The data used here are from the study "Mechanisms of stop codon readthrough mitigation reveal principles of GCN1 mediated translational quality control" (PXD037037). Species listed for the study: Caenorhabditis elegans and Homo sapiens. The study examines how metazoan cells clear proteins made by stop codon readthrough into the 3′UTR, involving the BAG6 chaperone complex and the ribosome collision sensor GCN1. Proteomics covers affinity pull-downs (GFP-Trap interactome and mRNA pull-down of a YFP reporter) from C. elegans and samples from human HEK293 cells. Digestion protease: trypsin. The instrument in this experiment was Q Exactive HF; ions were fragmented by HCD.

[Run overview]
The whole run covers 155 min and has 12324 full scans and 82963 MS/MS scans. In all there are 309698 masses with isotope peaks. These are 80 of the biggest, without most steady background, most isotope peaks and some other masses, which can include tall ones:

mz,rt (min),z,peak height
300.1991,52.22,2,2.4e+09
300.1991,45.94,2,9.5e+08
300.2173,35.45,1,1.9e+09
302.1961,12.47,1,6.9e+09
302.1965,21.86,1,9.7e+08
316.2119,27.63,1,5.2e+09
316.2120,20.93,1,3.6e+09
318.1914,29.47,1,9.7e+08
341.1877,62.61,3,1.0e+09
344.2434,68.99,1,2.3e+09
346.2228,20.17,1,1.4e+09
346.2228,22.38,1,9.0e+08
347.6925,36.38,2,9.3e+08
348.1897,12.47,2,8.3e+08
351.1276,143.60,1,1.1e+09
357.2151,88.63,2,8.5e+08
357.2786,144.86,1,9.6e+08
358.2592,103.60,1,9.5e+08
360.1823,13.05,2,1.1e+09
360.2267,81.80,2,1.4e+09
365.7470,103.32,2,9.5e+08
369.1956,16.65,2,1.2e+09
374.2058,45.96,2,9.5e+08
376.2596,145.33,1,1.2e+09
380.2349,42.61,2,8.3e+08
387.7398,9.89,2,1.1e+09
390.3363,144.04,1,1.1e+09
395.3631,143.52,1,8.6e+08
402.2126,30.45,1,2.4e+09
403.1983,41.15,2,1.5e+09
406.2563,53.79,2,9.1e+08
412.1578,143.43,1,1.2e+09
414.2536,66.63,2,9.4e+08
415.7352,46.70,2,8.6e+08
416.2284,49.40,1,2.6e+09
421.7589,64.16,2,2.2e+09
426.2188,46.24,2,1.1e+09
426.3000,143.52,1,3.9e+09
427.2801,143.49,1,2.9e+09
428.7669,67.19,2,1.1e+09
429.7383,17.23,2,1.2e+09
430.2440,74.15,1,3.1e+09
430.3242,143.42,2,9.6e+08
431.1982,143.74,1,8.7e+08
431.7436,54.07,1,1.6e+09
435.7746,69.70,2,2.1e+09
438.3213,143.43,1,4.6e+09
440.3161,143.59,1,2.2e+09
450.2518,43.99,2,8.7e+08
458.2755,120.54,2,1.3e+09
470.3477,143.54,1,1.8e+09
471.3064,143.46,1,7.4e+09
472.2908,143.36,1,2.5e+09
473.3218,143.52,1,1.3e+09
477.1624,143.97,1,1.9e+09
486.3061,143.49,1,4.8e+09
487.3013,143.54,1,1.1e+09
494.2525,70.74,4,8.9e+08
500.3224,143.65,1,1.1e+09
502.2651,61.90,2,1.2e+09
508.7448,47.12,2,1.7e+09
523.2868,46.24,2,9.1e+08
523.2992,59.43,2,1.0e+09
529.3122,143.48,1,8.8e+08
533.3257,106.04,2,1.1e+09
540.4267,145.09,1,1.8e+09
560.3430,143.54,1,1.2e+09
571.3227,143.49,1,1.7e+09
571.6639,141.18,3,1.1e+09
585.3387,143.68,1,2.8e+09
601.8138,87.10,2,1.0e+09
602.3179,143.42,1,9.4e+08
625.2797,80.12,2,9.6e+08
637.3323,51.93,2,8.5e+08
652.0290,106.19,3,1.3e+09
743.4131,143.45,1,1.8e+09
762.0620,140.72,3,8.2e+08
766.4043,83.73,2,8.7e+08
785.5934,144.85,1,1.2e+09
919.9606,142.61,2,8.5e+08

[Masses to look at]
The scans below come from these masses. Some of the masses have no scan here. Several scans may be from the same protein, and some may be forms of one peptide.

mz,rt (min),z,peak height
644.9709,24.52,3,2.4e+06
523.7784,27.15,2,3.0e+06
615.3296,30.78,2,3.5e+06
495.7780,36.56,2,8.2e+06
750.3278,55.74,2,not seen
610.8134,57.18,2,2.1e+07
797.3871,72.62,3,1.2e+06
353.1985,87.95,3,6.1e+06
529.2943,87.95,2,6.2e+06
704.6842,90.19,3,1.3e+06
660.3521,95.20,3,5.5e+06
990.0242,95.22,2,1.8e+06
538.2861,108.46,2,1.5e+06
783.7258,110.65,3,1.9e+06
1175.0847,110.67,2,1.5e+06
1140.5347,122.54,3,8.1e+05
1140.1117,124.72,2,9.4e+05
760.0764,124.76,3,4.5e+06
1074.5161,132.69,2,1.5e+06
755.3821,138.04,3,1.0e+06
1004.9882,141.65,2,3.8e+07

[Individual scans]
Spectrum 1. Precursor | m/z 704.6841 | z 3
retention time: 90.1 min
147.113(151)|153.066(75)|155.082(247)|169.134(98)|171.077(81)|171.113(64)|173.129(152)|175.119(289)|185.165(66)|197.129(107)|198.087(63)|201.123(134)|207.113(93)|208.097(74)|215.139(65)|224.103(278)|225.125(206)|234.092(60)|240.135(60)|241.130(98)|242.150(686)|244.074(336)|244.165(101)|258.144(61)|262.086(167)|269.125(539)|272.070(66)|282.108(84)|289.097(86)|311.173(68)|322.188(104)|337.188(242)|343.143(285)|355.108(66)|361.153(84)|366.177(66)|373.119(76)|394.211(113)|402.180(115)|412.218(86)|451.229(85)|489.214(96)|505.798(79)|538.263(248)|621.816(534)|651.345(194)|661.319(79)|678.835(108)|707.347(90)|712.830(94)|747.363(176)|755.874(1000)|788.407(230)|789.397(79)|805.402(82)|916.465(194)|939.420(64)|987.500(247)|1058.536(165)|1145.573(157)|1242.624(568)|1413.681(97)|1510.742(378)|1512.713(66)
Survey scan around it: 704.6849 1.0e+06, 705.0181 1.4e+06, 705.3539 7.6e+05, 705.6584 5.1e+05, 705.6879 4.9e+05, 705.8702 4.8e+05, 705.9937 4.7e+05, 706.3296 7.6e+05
Best hit: IQC[+57.0215]TVPGNPSAAQHLSFER (very high, 99%)
From: Basement membrane proteoglycan (unc-52, Q06561)
Explained peaks:
* 175.119 = y(1)
* 451.229 = y(3)
* 538.263 = y(4)
* 651.345 = y(5)
* 788.407 = y(6)
* 916.465 = y(7)
* 987.500 = y(8)
* 1058.536 = y(9)
* 1145.573 = y(10)
* 1242.624 = y(11)
* 621.816 = y(11)^2+
* 678.835 = y(12)^2+
* 1413.681 = y(13)
* 707.347 = y(13)^2+
* 1510.742 = y(14)
* 755.874 = y(14)^2+
* 805.402 = y(15)^2+
* 242.150 = b(2)
* 402.180 = b(3)
* 747.363 = y(14)-NH3^2+
* 225.125 = b(2)-NH3
* 155.082 = internal-PG
* 169.134 = internal-VP-CO
* 173.129 = internal-TV-CO
* 197.129 = internal-VP
* 201.123 = internal-TV
* 234.092 = internal-C[+57.0215]T-CO
* 244.074 = internal-C[+57.0215]T-H2O
* 262.086 = internal-C[+57.0215]T
* 269.125 = internal-PGN
* 289.097 = internal-QC[+57.0215]
* 343.143 = internal-C[+57.0215]TV-H2O
* 361.153 = internal-C[+57.0215]TV
* 366.177 = internal-PGNP
* 489.214 = internal-QC[+57.0215]TV

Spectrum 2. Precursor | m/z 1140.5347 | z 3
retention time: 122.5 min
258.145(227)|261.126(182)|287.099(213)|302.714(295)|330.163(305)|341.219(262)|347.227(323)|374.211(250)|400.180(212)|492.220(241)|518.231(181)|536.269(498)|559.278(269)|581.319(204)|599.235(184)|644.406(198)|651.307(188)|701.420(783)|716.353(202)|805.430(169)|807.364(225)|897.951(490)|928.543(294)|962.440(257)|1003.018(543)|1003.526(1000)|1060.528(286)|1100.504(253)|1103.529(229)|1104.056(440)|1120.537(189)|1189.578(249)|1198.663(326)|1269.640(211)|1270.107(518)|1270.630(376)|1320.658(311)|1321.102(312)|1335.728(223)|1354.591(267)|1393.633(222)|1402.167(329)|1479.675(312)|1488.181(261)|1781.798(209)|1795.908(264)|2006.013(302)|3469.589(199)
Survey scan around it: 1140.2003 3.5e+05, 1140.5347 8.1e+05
Best hit: SELNGDYTC[+57.0215]TASN[+0.9840]PIGEASDHGNVNIGPSLTVK at M+1 (high, 90%)
From: Basement membrane proteoglycan (unc-52, Q06561)
Explained peaks:
* 347.227 = y(3)
* 644.406 = y(6)
* 701.420 = y(7)
* 928.543 = y(9)
* 1198.663 = y(12)
* 1335.728 = y(13)
* 897.951 = y(18)^2+
* 1003.018 = y(20)^2+
* 1060.528 = y(21)^2+
* 1104.056 = y(22)^2+
* 1270.107 = y(25)^2+
* 1320.658 = y(26)^2+
* 1402.167 = y(27)^2+
* 1488.181 = y(29)^2+
* 330.163 = b(3)
* 1393.633 = y(27)-NH3^2+
* 1479.675 = y(29)-NH3^2+
* 599.235 = b(6)-NH3
* 287.099 = internal-NGD
* 400.180 = internal-LNGD
* 1003.526 = y(20)^2+ iso1

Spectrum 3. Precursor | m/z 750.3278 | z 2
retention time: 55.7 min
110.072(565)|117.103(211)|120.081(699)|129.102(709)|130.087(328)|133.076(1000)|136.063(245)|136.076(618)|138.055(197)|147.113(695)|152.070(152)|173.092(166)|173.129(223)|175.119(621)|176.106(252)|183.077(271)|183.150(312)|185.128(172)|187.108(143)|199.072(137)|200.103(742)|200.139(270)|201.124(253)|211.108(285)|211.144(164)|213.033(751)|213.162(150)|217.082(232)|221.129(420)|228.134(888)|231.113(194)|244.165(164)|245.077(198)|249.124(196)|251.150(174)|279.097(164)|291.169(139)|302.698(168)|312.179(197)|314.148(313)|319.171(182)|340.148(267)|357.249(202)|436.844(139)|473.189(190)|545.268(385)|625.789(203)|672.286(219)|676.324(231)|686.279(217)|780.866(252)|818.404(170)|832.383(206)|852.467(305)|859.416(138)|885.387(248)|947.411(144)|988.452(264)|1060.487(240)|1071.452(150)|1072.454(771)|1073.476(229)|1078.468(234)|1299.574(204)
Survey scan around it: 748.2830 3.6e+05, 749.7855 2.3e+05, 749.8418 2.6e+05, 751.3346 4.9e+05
Best hit: no confident match

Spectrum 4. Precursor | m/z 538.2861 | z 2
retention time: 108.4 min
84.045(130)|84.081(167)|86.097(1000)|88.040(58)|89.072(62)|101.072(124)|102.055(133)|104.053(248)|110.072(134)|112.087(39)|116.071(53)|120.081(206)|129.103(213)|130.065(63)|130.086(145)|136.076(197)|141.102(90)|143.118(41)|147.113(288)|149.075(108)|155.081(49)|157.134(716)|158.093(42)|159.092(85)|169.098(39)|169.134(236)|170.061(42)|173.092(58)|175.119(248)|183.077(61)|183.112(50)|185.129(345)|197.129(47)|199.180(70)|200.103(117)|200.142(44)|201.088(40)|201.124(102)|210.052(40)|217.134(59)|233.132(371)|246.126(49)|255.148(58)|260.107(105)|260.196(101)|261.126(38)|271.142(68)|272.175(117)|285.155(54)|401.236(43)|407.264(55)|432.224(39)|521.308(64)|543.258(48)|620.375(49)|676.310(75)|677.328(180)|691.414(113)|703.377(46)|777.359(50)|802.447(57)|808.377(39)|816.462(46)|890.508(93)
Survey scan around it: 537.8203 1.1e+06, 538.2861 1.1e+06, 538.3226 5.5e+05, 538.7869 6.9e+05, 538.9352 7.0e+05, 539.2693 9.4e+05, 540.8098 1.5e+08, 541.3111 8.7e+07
Best hit: MQLWEQLK (high, 95%)
From: Peroxisomal biogenesis factor 3 (prx-3, Q18028)
Explained peaks:
* 147.113 = y(1)
* 260.196 = y(2)
* 703.377 = y(5)
* 816.462 = y(6)
* 260.107 = b(2)
* 129.103 = y(1)-H2O
* 130.086 = y(1)-NH3
* 84.045 = immonium E-H2O
* 84.081 = immonium K-NH3
* 86.097 = immonium L/I
* 101.072 = immonium Q
* 102.055 = immonium E
* 104.053 = immonium M
* 159.092 = immonium W
Likely co-fragmented peptide: AIAQAVNFLK [z=2] - b(2) 185.129, y(3) 407.264, y(4) 521.308, y(5) 620.375, y(6) 691.414, y(8) 890.508

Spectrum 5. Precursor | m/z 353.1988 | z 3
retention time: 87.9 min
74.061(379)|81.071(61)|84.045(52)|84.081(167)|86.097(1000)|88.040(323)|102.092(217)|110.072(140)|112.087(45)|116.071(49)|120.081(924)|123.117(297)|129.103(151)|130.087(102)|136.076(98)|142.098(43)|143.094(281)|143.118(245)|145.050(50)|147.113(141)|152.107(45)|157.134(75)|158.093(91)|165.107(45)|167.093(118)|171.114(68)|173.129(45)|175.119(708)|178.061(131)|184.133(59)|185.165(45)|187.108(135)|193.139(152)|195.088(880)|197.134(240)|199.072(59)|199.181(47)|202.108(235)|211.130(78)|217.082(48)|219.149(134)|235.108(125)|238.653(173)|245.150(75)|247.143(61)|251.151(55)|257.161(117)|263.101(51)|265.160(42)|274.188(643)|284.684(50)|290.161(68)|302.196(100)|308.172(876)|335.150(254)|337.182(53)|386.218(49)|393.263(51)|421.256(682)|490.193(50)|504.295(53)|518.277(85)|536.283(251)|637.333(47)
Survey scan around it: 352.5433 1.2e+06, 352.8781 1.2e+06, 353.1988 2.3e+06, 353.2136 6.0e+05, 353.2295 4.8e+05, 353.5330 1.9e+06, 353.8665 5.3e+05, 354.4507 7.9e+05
Best hit: GHLLTDFVR (very high, 99%)
From: Probable calcium-binding mitochondrial carrier K02F3.2 (K02F3.2, Q21153)
Explained peaks:
* 175.119 = y(1)
* 274.188 = y(2)
* 536.283 = y(4)
* 195.088 = b(2)
* 308.172 = b(3)
* 421.256 = b(4)
* 211.130 = b(4)^2+
* 637.333 = b(6)
* 158.093 = y(1)-NH3
* 257.161 = y(2)-NH3
* 518.277 = y(4)-H2O
* 290.161 = b(3)-H2O
* 504.295 = b(5)-H2O
* 167.093 = a(2)
* 393.263 = a(4)
* 199.072 = internal-TD-H2O
* 217.082 = internal-TD
* 219.149 = internal-FV-CO
* 235.108 = internal-DF-CO
* 247.143 = internal-FV
* 251.151 = internal-HL
* 263.101 = internal-DF
* 74.061 = immonium T
* 86.097 = immonium L/I
* 88.040 = immonium D
* 110.072 = immonium H
* 112.087 = immonium R-NH3
* 120.081 = immonium F

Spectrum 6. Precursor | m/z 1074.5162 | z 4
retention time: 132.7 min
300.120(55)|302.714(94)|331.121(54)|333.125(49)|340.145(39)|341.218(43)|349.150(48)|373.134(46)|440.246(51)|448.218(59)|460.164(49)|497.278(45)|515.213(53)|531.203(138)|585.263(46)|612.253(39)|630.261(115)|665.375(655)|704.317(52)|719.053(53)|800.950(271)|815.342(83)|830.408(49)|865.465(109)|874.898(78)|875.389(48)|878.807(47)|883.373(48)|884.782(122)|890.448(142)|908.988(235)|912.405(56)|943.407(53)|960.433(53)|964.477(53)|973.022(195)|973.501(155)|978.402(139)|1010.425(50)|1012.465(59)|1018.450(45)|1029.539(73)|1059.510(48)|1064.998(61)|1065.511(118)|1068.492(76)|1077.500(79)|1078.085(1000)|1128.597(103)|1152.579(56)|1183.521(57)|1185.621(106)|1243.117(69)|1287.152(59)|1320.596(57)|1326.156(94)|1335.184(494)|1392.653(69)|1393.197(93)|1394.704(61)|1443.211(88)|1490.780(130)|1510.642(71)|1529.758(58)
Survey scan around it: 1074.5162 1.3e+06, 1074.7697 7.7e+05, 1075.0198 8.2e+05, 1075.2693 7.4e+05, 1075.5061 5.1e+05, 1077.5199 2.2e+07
Best hit: ASDQEVGQYVC[+57.0215]TATDPSDNTPLQSEPVQLNIRDPAPPQR at M+1 (high, 90%)
From: Basement membrane proteoglycan (unc-52, Q06561)
Explained peaks:
* 497.278 = y(4)
* 665.375 = y(6)
* 800.950 = y(14)^2+
* 865.465 = y(15)^2+
* 908.988 = y(16)^2+
* 973.022 = y(17)^2+
* 1029.539 = y(18)^2+
* 1078.085 = y(19)^2+
* 719.053 = y(19)^3+
* 1128.597 = y(20)^2+
* 1185.621 = y(21)^2+
* 1243.117 = y(22)^2+
* 1335.184 = y(24)^2+
* 890.448 = y(24)^3+
* 1443.211 = y(26)^2+
* 531.203 = b(5)
* 630.261 = b(6)
* 815.342 = b(8)
* 978.402 = b(9)
* 1077.500 = b(10)
* 1510.642 = b(14)
* 964.477 = y(17)-NH3^2+
* 1326.156 = y(24)-H2O^2+
* 612.253 = b(6)-H2O
* 331.121 = internal-SDQ
* 341.218 = internal-VQL
* 349.150 = internal-GQY
* 373.134 = internal-DQE
* 440.246 = internal-TPLQ
* 448.218 = internal-VGQY
* 460.164 = internal-SDQE

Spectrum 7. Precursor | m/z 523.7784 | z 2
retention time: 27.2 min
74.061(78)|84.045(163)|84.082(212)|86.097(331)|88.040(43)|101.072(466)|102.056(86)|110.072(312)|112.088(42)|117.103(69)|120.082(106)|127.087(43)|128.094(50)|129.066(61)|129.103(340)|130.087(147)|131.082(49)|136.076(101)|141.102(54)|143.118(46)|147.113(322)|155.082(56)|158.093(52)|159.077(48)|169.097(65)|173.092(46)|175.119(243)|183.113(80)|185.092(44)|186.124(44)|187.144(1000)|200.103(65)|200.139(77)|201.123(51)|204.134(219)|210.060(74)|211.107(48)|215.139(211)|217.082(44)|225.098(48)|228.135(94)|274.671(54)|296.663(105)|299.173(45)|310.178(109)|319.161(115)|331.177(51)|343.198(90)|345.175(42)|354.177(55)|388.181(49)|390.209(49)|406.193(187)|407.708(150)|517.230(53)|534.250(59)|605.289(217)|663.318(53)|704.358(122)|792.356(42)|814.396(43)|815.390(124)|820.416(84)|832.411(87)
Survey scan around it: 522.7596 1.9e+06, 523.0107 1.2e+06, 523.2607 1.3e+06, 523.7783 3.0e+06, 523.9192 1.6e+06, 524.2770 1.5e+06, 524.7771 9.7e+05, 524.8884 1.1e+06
Best hit: TLQVAQSN[+0.9840]GK (very high, 99%)
From: Probable dynactin subunit 2 (dnc-2, Q09248)
Explained peaks:
* 147.113 = y(1)
* 204.134 = y(2)
* 319.161 = y(3)
* 406.193 = y(4)
* 534.250 = y(5)
* 605.289 = y(6)
* 704.358 = y(7)
* 832.411 = y(8)
* 215.139 = b(2)
* 343.198 = b(3)
* 129.103 = y(1)-H2O
* 130.087 = y(1)-NH3
* 186.124 = y(2)-H2O
* 388.181 = y(4)-H2O
* 517.230 = y(5)-NH3
* 815.390 = y(8)-NH3
* 407.708 = y(8)-H2O^2+
* 74.061 = a(1)
* 187.144 = a(2)
* 200.103 = internal-AQ
* 200.139 = internal-QV-CO
* 228.135 = internal-QV
* 299.173 = internal-QVA
* 84.045 = immonium Q-NH3
* 84.082 = immonium K-NH3
* 86.097 = immonium L/I
* 101.072 = immonium Q

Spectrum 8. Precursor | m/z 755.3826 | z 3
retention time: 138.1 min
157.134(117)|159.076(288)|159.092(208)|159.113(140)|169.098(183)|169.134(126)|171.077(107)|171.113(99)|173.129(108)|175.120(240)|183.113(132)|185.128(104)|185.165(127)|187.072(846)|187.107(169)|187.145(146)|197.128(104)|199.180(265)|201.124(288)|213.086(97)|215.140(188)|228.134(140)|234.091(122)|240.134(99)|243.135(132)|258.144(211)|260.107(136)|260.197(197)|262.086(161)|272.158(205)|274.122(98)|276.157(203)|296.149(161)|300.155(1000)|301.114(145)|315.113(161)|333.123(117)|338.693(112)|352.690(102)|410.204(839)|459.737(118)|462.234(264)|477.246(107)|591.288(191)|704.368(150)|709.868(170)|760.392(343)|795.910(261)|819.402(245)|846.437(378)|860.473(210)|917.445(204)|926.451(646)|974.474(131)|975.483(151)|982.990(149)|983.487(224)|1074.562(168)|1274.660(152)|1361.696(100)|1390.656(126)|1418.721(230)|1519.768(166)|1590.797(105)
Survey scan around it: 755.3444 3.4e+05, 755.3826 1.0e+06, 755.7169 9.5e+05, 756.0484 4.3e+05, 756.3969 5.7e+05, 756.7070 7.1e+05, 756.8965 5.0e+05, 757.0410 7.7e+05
Best hit: GELIC[+57.0215]TATGSSLVDRLEWEK (very high, 99%)
From: Basement membrane proteoglycan (unc-52, Q06561)
Explained peaks:
* 276.157 = y(2)
* 462.234 = y(3)
* 591.288 = y(4)
* 704.368 = y(5)
* 352.690 = y(5)^2+
* 860.473 = y(6)
* 975.483 = y(7)
* 1074.562 = y(8)
* 1274.660 = y(10)
* 1361.696 = y(11)
* 1418.721 = y(12)
* 709.868 = y(12)^2+
* 1519.768 = y(13)
* 760.392 = y(13)^2+
* 1590.797 = y(14)
* 795.910 = y(14)^2+
* 846.437 = y(15)^2+
* 926.451 = y(16)^2+
* 982.990 = y(17)^2+
* 187.072 = b(2)
* 300.155 = b(3)
* 258.144 = y(2)-H2O
* 917.445 = y(16)-H2O^2+
* 974.474 = y(17)-NH3^2+
* 159.076 = a(2)
* 272.158 = a(3)
* 173.129 = internal-SL-CO
* 183.113 = internal-SL-H2O
* 201.124 = internal-SL
* 215.140 = internal-EL-CO
* 234.091 = internal-C[+57.0215]T-CO
* 243.135 = internal-EL
* 262.086 = internal-C[+57.0215]T
* 274.122 = internal-IC[+57.0215]
* 315.113 = internal-C[+57.0215]TA-H2O
* 333.123 = internal-C[+57.0215]TA
* 159.092 = immonium W
* 983.487 = y(17)^2+ iso1

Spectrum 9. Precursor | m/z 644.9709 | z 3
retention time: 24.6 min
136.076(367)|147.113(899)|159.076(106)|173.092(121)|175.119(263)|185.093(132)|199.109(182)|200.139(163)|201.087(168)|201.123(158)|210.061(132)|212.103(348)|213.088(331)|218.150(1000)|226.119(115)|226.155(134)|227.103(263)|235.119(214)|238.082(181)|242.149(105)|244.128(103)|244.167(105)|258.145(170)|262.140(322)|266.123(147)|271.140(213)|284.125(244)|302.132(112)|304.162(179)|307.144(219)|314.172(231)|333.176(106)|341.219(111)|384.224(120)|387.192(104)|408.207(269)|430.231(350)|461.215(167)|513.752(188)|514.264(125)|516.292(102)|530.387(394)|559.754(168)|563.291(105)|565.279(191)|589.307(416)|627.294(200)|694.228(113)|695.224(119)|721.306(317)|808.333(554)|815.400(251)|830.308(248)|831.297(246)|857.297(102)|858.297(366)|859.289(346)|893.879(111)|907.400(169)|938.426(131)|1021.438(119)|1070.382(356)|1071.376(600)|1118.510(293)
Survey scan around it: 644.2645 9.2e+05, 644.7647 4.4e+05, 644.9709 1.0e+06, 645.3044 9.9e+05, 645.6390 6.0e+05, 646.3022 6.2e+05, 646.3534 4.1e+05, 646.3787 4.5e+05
Best hit: KPEPHPEPNVSGGSEEDK (very high, 99%)
From: Microtubule-associated protein homolog maph-1.1 (maph-1.1, P91859)
Explained peaks:
* 147.113 = y(1)
* 262.140 = y(2)
* 721.306 = y(7)
* 808.333 = y(8)
* 907.400 = y(9)
* 1021.438 = y(10)
* 1118.510 = y(11)
* 559.754 = y(11)^2+
* 226.155 = b(2)
* 589.307 = b(5)
* 815.400 = b(7)
* 408.207 = b(7)^2+
* 513.752 = b(9)^2+
* 563.291 = b(10)^2+
* 244.128 = y(2)-H2O
* 461.215 = internal-PEPH

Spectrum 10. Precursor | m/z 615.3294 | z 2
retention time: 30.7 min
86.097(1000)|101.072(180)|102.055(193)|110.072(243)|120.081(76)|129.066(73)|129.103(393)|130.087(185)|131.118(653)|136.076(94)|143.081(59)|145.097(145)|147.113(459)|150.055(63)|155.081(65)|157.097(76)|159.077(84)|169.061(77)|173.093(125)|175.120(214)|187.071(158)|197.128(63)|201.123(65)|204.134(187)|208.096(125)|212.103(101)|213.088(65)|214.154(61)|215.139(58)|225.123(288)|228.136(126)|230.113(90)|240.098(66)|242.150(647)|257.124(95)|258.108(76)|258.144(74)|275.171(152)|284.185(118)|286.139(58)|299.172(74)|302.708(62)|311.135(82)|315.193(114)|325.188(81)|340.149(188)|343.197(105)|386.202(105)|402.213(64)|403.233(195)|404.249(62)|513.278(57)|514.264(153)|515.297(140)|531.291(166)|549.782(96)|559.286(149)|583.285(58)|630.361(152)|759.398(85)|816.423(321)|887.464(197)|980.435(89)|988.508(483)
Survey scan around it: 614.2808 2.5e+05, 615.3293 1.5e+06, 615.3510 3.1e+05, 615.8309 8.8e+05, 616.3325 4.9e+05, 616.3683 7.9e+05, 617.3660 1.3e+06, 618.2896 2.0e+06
Best hit: LQTAGEVQQAGK (very high, 99%)
From: Probable calcium-binding mitochondrial carrier K02F3.2 (K02F3.2, Q21153)
Explained peaks:
* 147.113 = y(1)
* 204.134 = y(2)
* 275.171 = y(3)
* 403.233 = y(4)
* 531.291 = y(5)
* 630.361 = y(6)
* 759.398 = y(7)
* 816.423 = y(8)
* 887.464 = y(9)
* 988.508 = y(10)
* 242.150 = b(2)
* 343.197 = b(3)
* 129.103 = y(1)-H2O
* 130.087 = y(1)-NH3
* 258.144 = y(3)-NH3
* 386.202 = y(4)-NH3
* 514.264 = y(5)-NH3
* 549.782 = y(11)-H2O^2+
* 225.123 = b(2)-NH3
* 325.188 = b(3)-H2O
* 214.154 = a(2)
* 129.066 = internal-AG
* 145.097 = internal-TA-CO
* 155.081 = internal-TA-H2O
* 159.077 = internal-GE-CO
* 169.061 = internal-GE-H2O
* 173.093 = internal-TA
* 187.071 = internal-GE
* 212.103 = internal-QT-H2O
* 228.136 = internal-VQ
* 230.113 = internal-QT
* 240.098 = internal-AGE-H2O
* 257.124 = internal-QQ
* 258.108 = internal-AGE
* 286.139 = internal-GEV
* 86.097 = immonium L/I
* 101.072 = immonium Q
* 102.055 = immonium E

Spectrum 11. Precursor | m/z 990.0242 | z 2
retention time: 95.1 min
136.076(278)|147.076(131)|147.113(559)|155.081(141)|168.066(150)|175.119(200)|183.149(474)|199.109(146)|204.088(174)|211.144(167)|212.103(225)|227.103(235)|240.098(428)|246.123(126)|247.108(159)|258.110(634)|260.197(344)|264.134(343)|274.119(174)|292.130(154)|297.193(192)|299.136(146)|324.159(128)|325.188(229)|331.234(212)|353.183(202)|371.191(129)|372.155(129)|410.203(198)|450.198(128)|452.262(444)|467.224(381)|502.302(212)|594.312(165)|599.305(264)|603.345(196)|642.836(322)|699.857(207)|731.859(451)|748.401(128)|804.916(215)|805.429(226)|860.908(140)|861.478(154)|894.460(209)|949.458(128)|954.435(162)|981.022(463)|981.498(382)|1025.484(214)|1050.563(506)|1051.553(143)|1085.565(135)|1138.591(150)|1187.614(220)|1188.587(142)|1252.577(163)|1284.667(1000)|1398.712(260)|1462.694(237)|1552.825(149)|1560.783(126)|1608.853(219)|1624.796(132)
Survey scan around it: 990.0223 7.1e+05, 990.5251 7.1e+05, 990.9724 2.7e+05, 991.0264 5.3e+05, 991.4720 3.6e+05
Best hit: EQLGGPLPHGVYQTGNALK (very high, 99%)
From: Basement membrane proteoglycan (unc-52, Q06561)
Explained peaks:
* 147.113 = y(1)
* 260.197 = y(2)
* 331.234 = y(3)
* 502.302 = y(5)
* 603.345 = y(6)
* 894.460 = y(8)
* 1050.563 = y(10)
* 1187.614 = y(11)
* 594.312 = y(11)^2+
* 1284.667 = y(12)
* 642.836 = y(12)^2+
* 1608.853 = y(16)
* 804.916 = y(16)^2+
* 861.478 = y(17)^2+
* 258.110 = b(2)
* 371.191 = b(3)
* 1085.565 = b(11)
* 240.098 = b(2)-H2O
* 353.183 = b(3)-H2O
* 410.203 = b(4)-H2O
* 467.224 = b(5)-H2O
* 981.022 = p-H2O^2+
* 981.498 = p-NH3^2+
* 155.081 = internal-GP
* 183.149 = internal-PL-CO
* 211.144 = internal-PL
* 212.103 = internal-GGP
* 264.134 = internal-YQ-CO
* 292.130 = internal-YQ
* 325.188 = internal-LGGP
* 450.198 = internal-YQTG
* 136.076 = immonium Y

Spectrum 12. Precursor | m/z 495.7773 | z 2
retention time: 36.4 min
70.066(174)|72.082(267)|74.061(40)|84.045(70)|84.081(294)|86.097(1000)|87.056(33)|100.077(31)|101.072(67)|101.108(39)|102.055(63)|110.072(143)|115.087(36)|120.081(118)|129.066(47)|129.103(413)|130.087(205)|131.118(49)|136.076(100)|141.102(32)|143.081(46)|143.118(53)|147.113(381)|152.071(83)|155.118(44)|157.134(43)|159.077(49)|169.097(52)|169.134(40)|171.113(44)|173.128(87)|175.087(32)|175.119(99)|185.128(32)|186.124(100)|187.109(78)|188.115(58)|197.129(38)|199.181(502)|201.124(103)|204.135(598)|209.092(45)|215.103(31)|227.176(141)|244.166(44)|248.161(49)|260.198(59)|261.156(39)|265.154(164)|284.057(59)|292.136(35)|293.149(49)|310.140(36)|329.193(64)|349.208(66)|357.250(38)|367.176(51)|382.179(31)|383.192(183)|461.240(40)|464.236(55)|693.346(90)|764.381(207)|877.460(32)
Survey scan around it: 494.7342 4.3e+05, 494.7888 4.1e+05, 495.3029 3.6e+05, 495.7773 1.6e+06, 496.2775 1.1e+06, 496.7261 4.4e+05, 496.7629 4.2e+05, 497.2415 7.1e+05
Best hit: LLASAADTTK (very high, 99%)
From: Probable calcium-binding mitochondrial carrier K02F3.2 (K02F3.2, Q21153)
Explained peaks:
* 147.113 = y(1)
* 248.161 = y(2)
* 349.208 = y(3)
* 464.236 = y(4)
* 693.346 = y(7)
* 764.381 = y(8)
* 877.460 = y(9)
* 227.176 = b(2)
* 129.103 = y(1)-H2O
* 130.087 = y(1)-NH3
* 199.181 = a(2)
* 74.061 = immonium T
* 84.081 = immonium K-NH3
* 86.097 = immonium L/I
* 101.108 = immonium K

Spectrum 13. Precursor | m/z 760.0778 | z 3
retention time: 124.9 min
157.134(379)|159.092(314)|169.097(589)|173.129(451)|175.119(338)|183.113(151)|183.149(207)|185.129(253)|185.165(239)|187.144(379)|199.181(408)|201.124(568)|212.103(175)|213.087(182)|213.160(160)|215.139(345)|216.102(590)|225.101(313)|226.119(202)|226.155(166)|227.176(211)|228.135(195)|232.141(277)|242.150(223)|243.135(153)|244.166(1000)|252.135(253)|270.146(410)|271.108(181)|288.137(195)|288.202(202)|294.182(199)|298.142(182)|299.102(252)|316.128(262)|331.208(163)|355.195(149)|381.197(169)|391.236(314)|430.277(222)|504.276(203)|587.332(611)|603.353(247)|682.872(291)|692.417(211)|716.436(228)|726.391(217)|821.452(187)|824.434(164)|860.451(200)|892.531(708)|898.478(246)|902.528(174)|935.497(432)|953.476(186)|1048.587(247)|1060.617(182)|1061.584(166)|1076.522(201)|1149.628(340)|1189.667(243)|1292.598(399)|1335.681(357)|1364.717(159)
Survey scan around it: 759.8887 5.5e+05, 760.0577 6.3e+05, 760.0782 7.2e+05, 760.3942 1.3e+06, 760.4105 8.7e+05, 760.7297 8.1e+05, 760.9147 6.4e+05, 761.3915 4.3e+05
Best hit: SPIRPIIDPAEQTVPEGSPFK (high, 90%)
From: Basement membrane proteoglycan (unc-52, Q06561)
Explained peaks:
* 294.182 = y(2)
* 391.236 = y(3)
* 381.197 = y(7)^2+
* 860.451 = y(8)
* 892.531 = b(8)
* 1060.617 = b(10)
* 1189.667 = b(11)
* 935.497 = b(18)-H2O^2+

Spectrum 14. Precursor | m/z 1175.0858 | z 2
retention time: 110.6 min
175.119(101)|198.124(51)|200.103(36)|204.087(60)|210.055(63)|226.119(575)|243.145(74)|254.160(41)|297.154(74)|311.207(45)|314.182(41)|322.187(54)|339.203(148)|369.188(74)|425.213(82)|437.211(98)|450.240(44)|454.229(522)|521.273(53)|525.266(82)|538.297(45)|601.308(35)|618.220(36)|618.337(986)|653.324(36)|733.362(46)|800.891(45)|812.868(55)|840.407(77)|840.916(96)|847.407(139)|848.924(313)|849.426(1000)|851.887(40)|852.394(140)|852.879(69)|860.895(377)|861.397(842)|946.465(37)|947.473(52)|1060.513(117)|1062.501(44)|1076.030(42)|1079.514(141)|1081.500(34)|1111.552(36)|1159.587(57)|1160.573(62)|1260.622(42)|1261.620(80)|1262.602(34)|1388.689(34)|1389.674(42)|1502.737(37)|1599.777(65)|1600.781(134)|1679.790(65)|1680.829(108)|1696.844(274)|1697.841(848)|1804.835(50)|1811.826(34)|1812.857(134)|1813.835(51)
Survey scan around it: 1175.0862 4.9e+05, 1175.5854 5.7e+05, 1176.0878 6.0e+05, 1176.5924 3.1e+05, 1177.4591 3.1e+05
Best hit: GAAPQIDPPNQTVNVNDPAQFR (very high, 99%)
From: Basement membrane proteoglycan (unc-52, Q06561)
Explained peaks:
* 175.119 = y(1)
* 322.187 = y(2)
* 450.240 = y(3)
* 521.273 = y(4)
* 618.337 = y(5)
* 733.362 = y(6)
* 847.407 = y(7)
* 946.465 = y(8)
* 1060.513 = y(9)
* 1159.587 = y(10)
* 1260.622 = y(11)
* 1388.689 = y(12)
* 1599.777 = y(14)
* 1696.844 = y(15)
* 848.924 = y(15)^2+
* 200.103 = b(3)
* 297.154 = b(4)
* 425.213 = b(5)
* 538.297 = b(6)
* 653.324 = b(7)
* 1502.737 = b(15)
* 601.308 = y(5)-NH3
* 1679.790 = y(15)-NH3
* 840.407 = y(15)-NH3^2+
* 1811.826 = b(18)-NH3
* 339.203 = internal-PQI
* 437.211 = internal-PPNQ
* 454.229 = internal-PQID
* 840.916 = y(15)-NH3^2+ iso1

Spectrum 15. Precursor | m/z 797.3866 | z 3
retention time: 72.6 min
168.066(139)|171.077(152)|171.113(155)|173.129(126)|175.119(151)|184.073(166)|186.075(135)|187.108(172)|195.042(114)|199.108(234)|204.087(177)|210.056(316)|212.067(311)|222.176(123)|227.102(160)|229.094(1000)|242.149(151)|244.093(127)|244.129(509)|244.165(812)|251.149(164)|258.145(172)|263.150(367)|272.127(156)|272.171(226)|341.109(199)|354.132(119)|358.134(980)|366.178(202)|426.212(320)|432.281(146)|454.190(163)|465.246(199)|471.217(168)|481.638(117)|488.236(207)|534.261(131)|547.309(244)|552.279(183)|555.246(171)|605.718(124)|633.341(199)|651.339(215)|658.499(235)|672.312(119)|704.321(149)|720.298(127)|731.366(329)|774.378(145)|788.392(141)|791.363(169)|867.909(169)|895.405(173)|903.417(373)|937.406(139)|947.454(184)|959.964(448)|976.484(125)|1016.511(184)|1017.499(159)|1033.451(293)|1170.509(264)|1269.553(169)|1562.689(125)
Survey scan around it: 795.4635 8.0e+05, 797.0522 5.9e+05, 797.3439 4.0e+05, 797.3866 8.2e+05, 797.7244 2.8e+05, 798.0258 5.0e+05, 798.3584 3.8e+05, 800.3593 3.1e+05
Best hit: NNEIIASAAVHVHSSANADDEPK at M+1 (very high, 99%)
From: Basement membrane proteoglycan (unc-52, Q06561)
Explained peaks:
* 244.165 = y(2)
* 187.108 = y(3)^2+
* 488.236 = y(4)
* 1033.451 = y(10)
* 1170.509 = y(11)
* 1269.553 = y(12)
* 867.909 = y(17)^2+
* 903.417 = y(18)^2+
* 959.964 = y(19)^2+
* 1016.511 = y(20)^2+
* 229.094 = b(2)
* 358.134 = b(3)
* 471.217 = b(4)
* 212.067 = b(2)-NH3
* 341.109 = b(3)-NH3
* 454.190 = b(4)-NH3
* 552.279 = b(11)-NH3^2+
* 791.363 = p-NH3^3+
* 171.113 = internal-AV
* 199.108 = internal-EP-CO
* 227.102 = internal-EP
* 242.149 = internal-AAV
* 244.093 = internal-NE

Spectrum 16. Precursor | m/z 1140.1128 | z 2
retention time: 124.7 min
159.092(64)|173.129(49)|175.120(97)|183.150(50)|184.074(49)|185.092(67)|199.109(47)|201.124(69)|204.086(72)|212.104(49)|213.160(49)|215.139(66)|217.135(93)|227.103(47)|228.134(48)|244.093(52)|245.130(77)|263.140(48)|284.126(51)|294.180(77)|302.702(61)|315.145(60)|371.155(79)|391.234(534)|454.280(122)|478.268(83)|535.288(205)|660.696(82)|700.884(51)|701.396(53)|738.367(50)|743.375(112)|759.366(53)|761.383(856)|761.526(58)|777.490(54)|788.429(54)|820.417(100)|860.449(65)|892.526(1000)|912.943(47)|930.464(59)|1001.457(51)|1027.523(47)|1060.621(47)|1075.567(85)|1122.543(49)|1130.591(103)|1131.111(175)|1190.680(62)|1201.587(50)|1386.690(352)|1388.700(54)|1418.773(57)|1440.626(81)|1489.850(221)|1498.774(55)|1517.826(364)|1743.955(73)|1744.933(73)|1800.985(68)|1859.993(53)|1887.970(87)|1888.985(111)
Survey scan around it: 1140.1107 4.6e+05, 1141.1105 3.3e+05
Best hit: SPIRPIIDPAEQTVPEGSPFK at M+1 (very high, 99%)
From: Basement membrane proteoglycan (unc-52, Q06561)
Explained peaks:
* 294.180 = y(2)
* 391.234 = y(3)
* 478.268 = y(4)
* 535.288 = y(5)
* 761.383 = y(7)
* 860.449 = y(8)
* 1386.690 = y(13)
* 185.092 = b(2)
* 454.280 = b(4)
* 777.490 = b(7)
* 892.526 = b(8)
* 1060.621 = b(10)
* 1418.773 = b(13)
* 1517.826 = b(14)
* 1743.955 = b(16)
* 1800.985 = b(17)
* 1887.970 = b(18)
* 743.375 = y(7)-H2O
* 1201.587 = y(11)-NH3
* 700.884 = b(13)-H2O^2+
* 1859.993 = a(18)
* 1130.591 = p-H2O^2+
* 1131.111 = p-NH3^2+
* 173.129 = internal-TV-CO
* 199.109 = internal-PE-CO
* 201.124 = internal-TV
* 217.135 = internal-PF-CO
* 227.103 = internal-PE
* 245.130 = internal-PF
* 284.126 = internal-DPA
* 371.155 = internal-PEGS
* 1888.985 = b(18) iso1

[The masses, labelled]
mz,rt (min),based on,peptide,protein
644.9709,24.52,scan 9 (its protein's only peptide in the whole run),KPEPHPEPNVSGGSEEDK,maph-1.1 (rests on one peptide)
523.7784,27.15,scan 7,TLQVAQSN[+0.9840]GK,dnc-2
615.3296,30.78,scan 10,LQTAGEVQQAGK,K02F3.2
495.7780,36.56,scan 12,LLASAADTTK,K02F3.2
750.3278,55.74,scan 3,unlabelled,-
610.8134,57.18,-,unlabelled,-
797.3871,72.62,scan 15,NNEIIASAAVHVHSSANADDEPK at M+1,unc-52
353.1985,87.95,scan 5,GHLLTDFVR,K02F3.2
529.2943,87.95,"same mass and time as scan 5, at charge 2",GHLLTDFVR,K02F3.2
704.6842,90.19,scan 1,IQC[+57.0215]TVPGNPSAAQHLSFER,unc-52
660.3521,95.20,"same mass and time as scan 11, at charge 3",EQLGGPLPHGVYQTGNALK,unc-52
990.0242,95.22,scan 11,EQLGGPLPHGVYQTGNALK,unc-52
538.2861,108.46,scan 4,MQLWEQLK,prx-3
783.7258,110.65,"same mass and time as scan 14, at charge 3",GAAPQIDPPNQTVNVNDPAQFR,unc-52
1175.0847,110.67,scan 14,GAAPQIDPPNQTVNVNDPAQFR,unc-52
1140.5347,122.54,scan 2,SELNGDYTC[+57.0215]TASN[+0.9840]PIGEASDHGNVNIGPSLTVK at M+1,unc-52
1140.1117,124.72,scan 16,SPIRPIIDPAEQTVPEGSPFK at M+1,unc-52
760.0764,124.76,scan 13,SPIRPIIDPAEQTVPEGSPFK,unc-52
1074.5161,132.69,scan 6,ASDQEVGQYVC[+57.0215]TATDPSDNTPLQSEPVQLNIRDPAPPQR at M+1,unc-52
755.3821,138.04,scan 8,GELIC[+57.0215]TATGSSLVDRLEWEK,unc-52
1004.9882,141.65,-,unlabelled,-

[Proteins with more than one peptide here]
- Scans 1, 2, 6, 8, 11, 13, 14, 15 and 16: 8 peptides of Basement membrane proteoglycan (unc-52, Q06561). These scans cover residues 1262-1280, 1374-1434, 1595-1615, 1717-1735, 1946-1978, 2095-2114 and 2152-2174 of its 3375 residues.
- Scans 5, 10 and 12: 3 peptides of Probable calcium-binding mitochondrial carrier K02F3.2 (K02F3.2, Q21153). These scans cover residues 100-109, 232-240 and 505-516 of its 716 residues.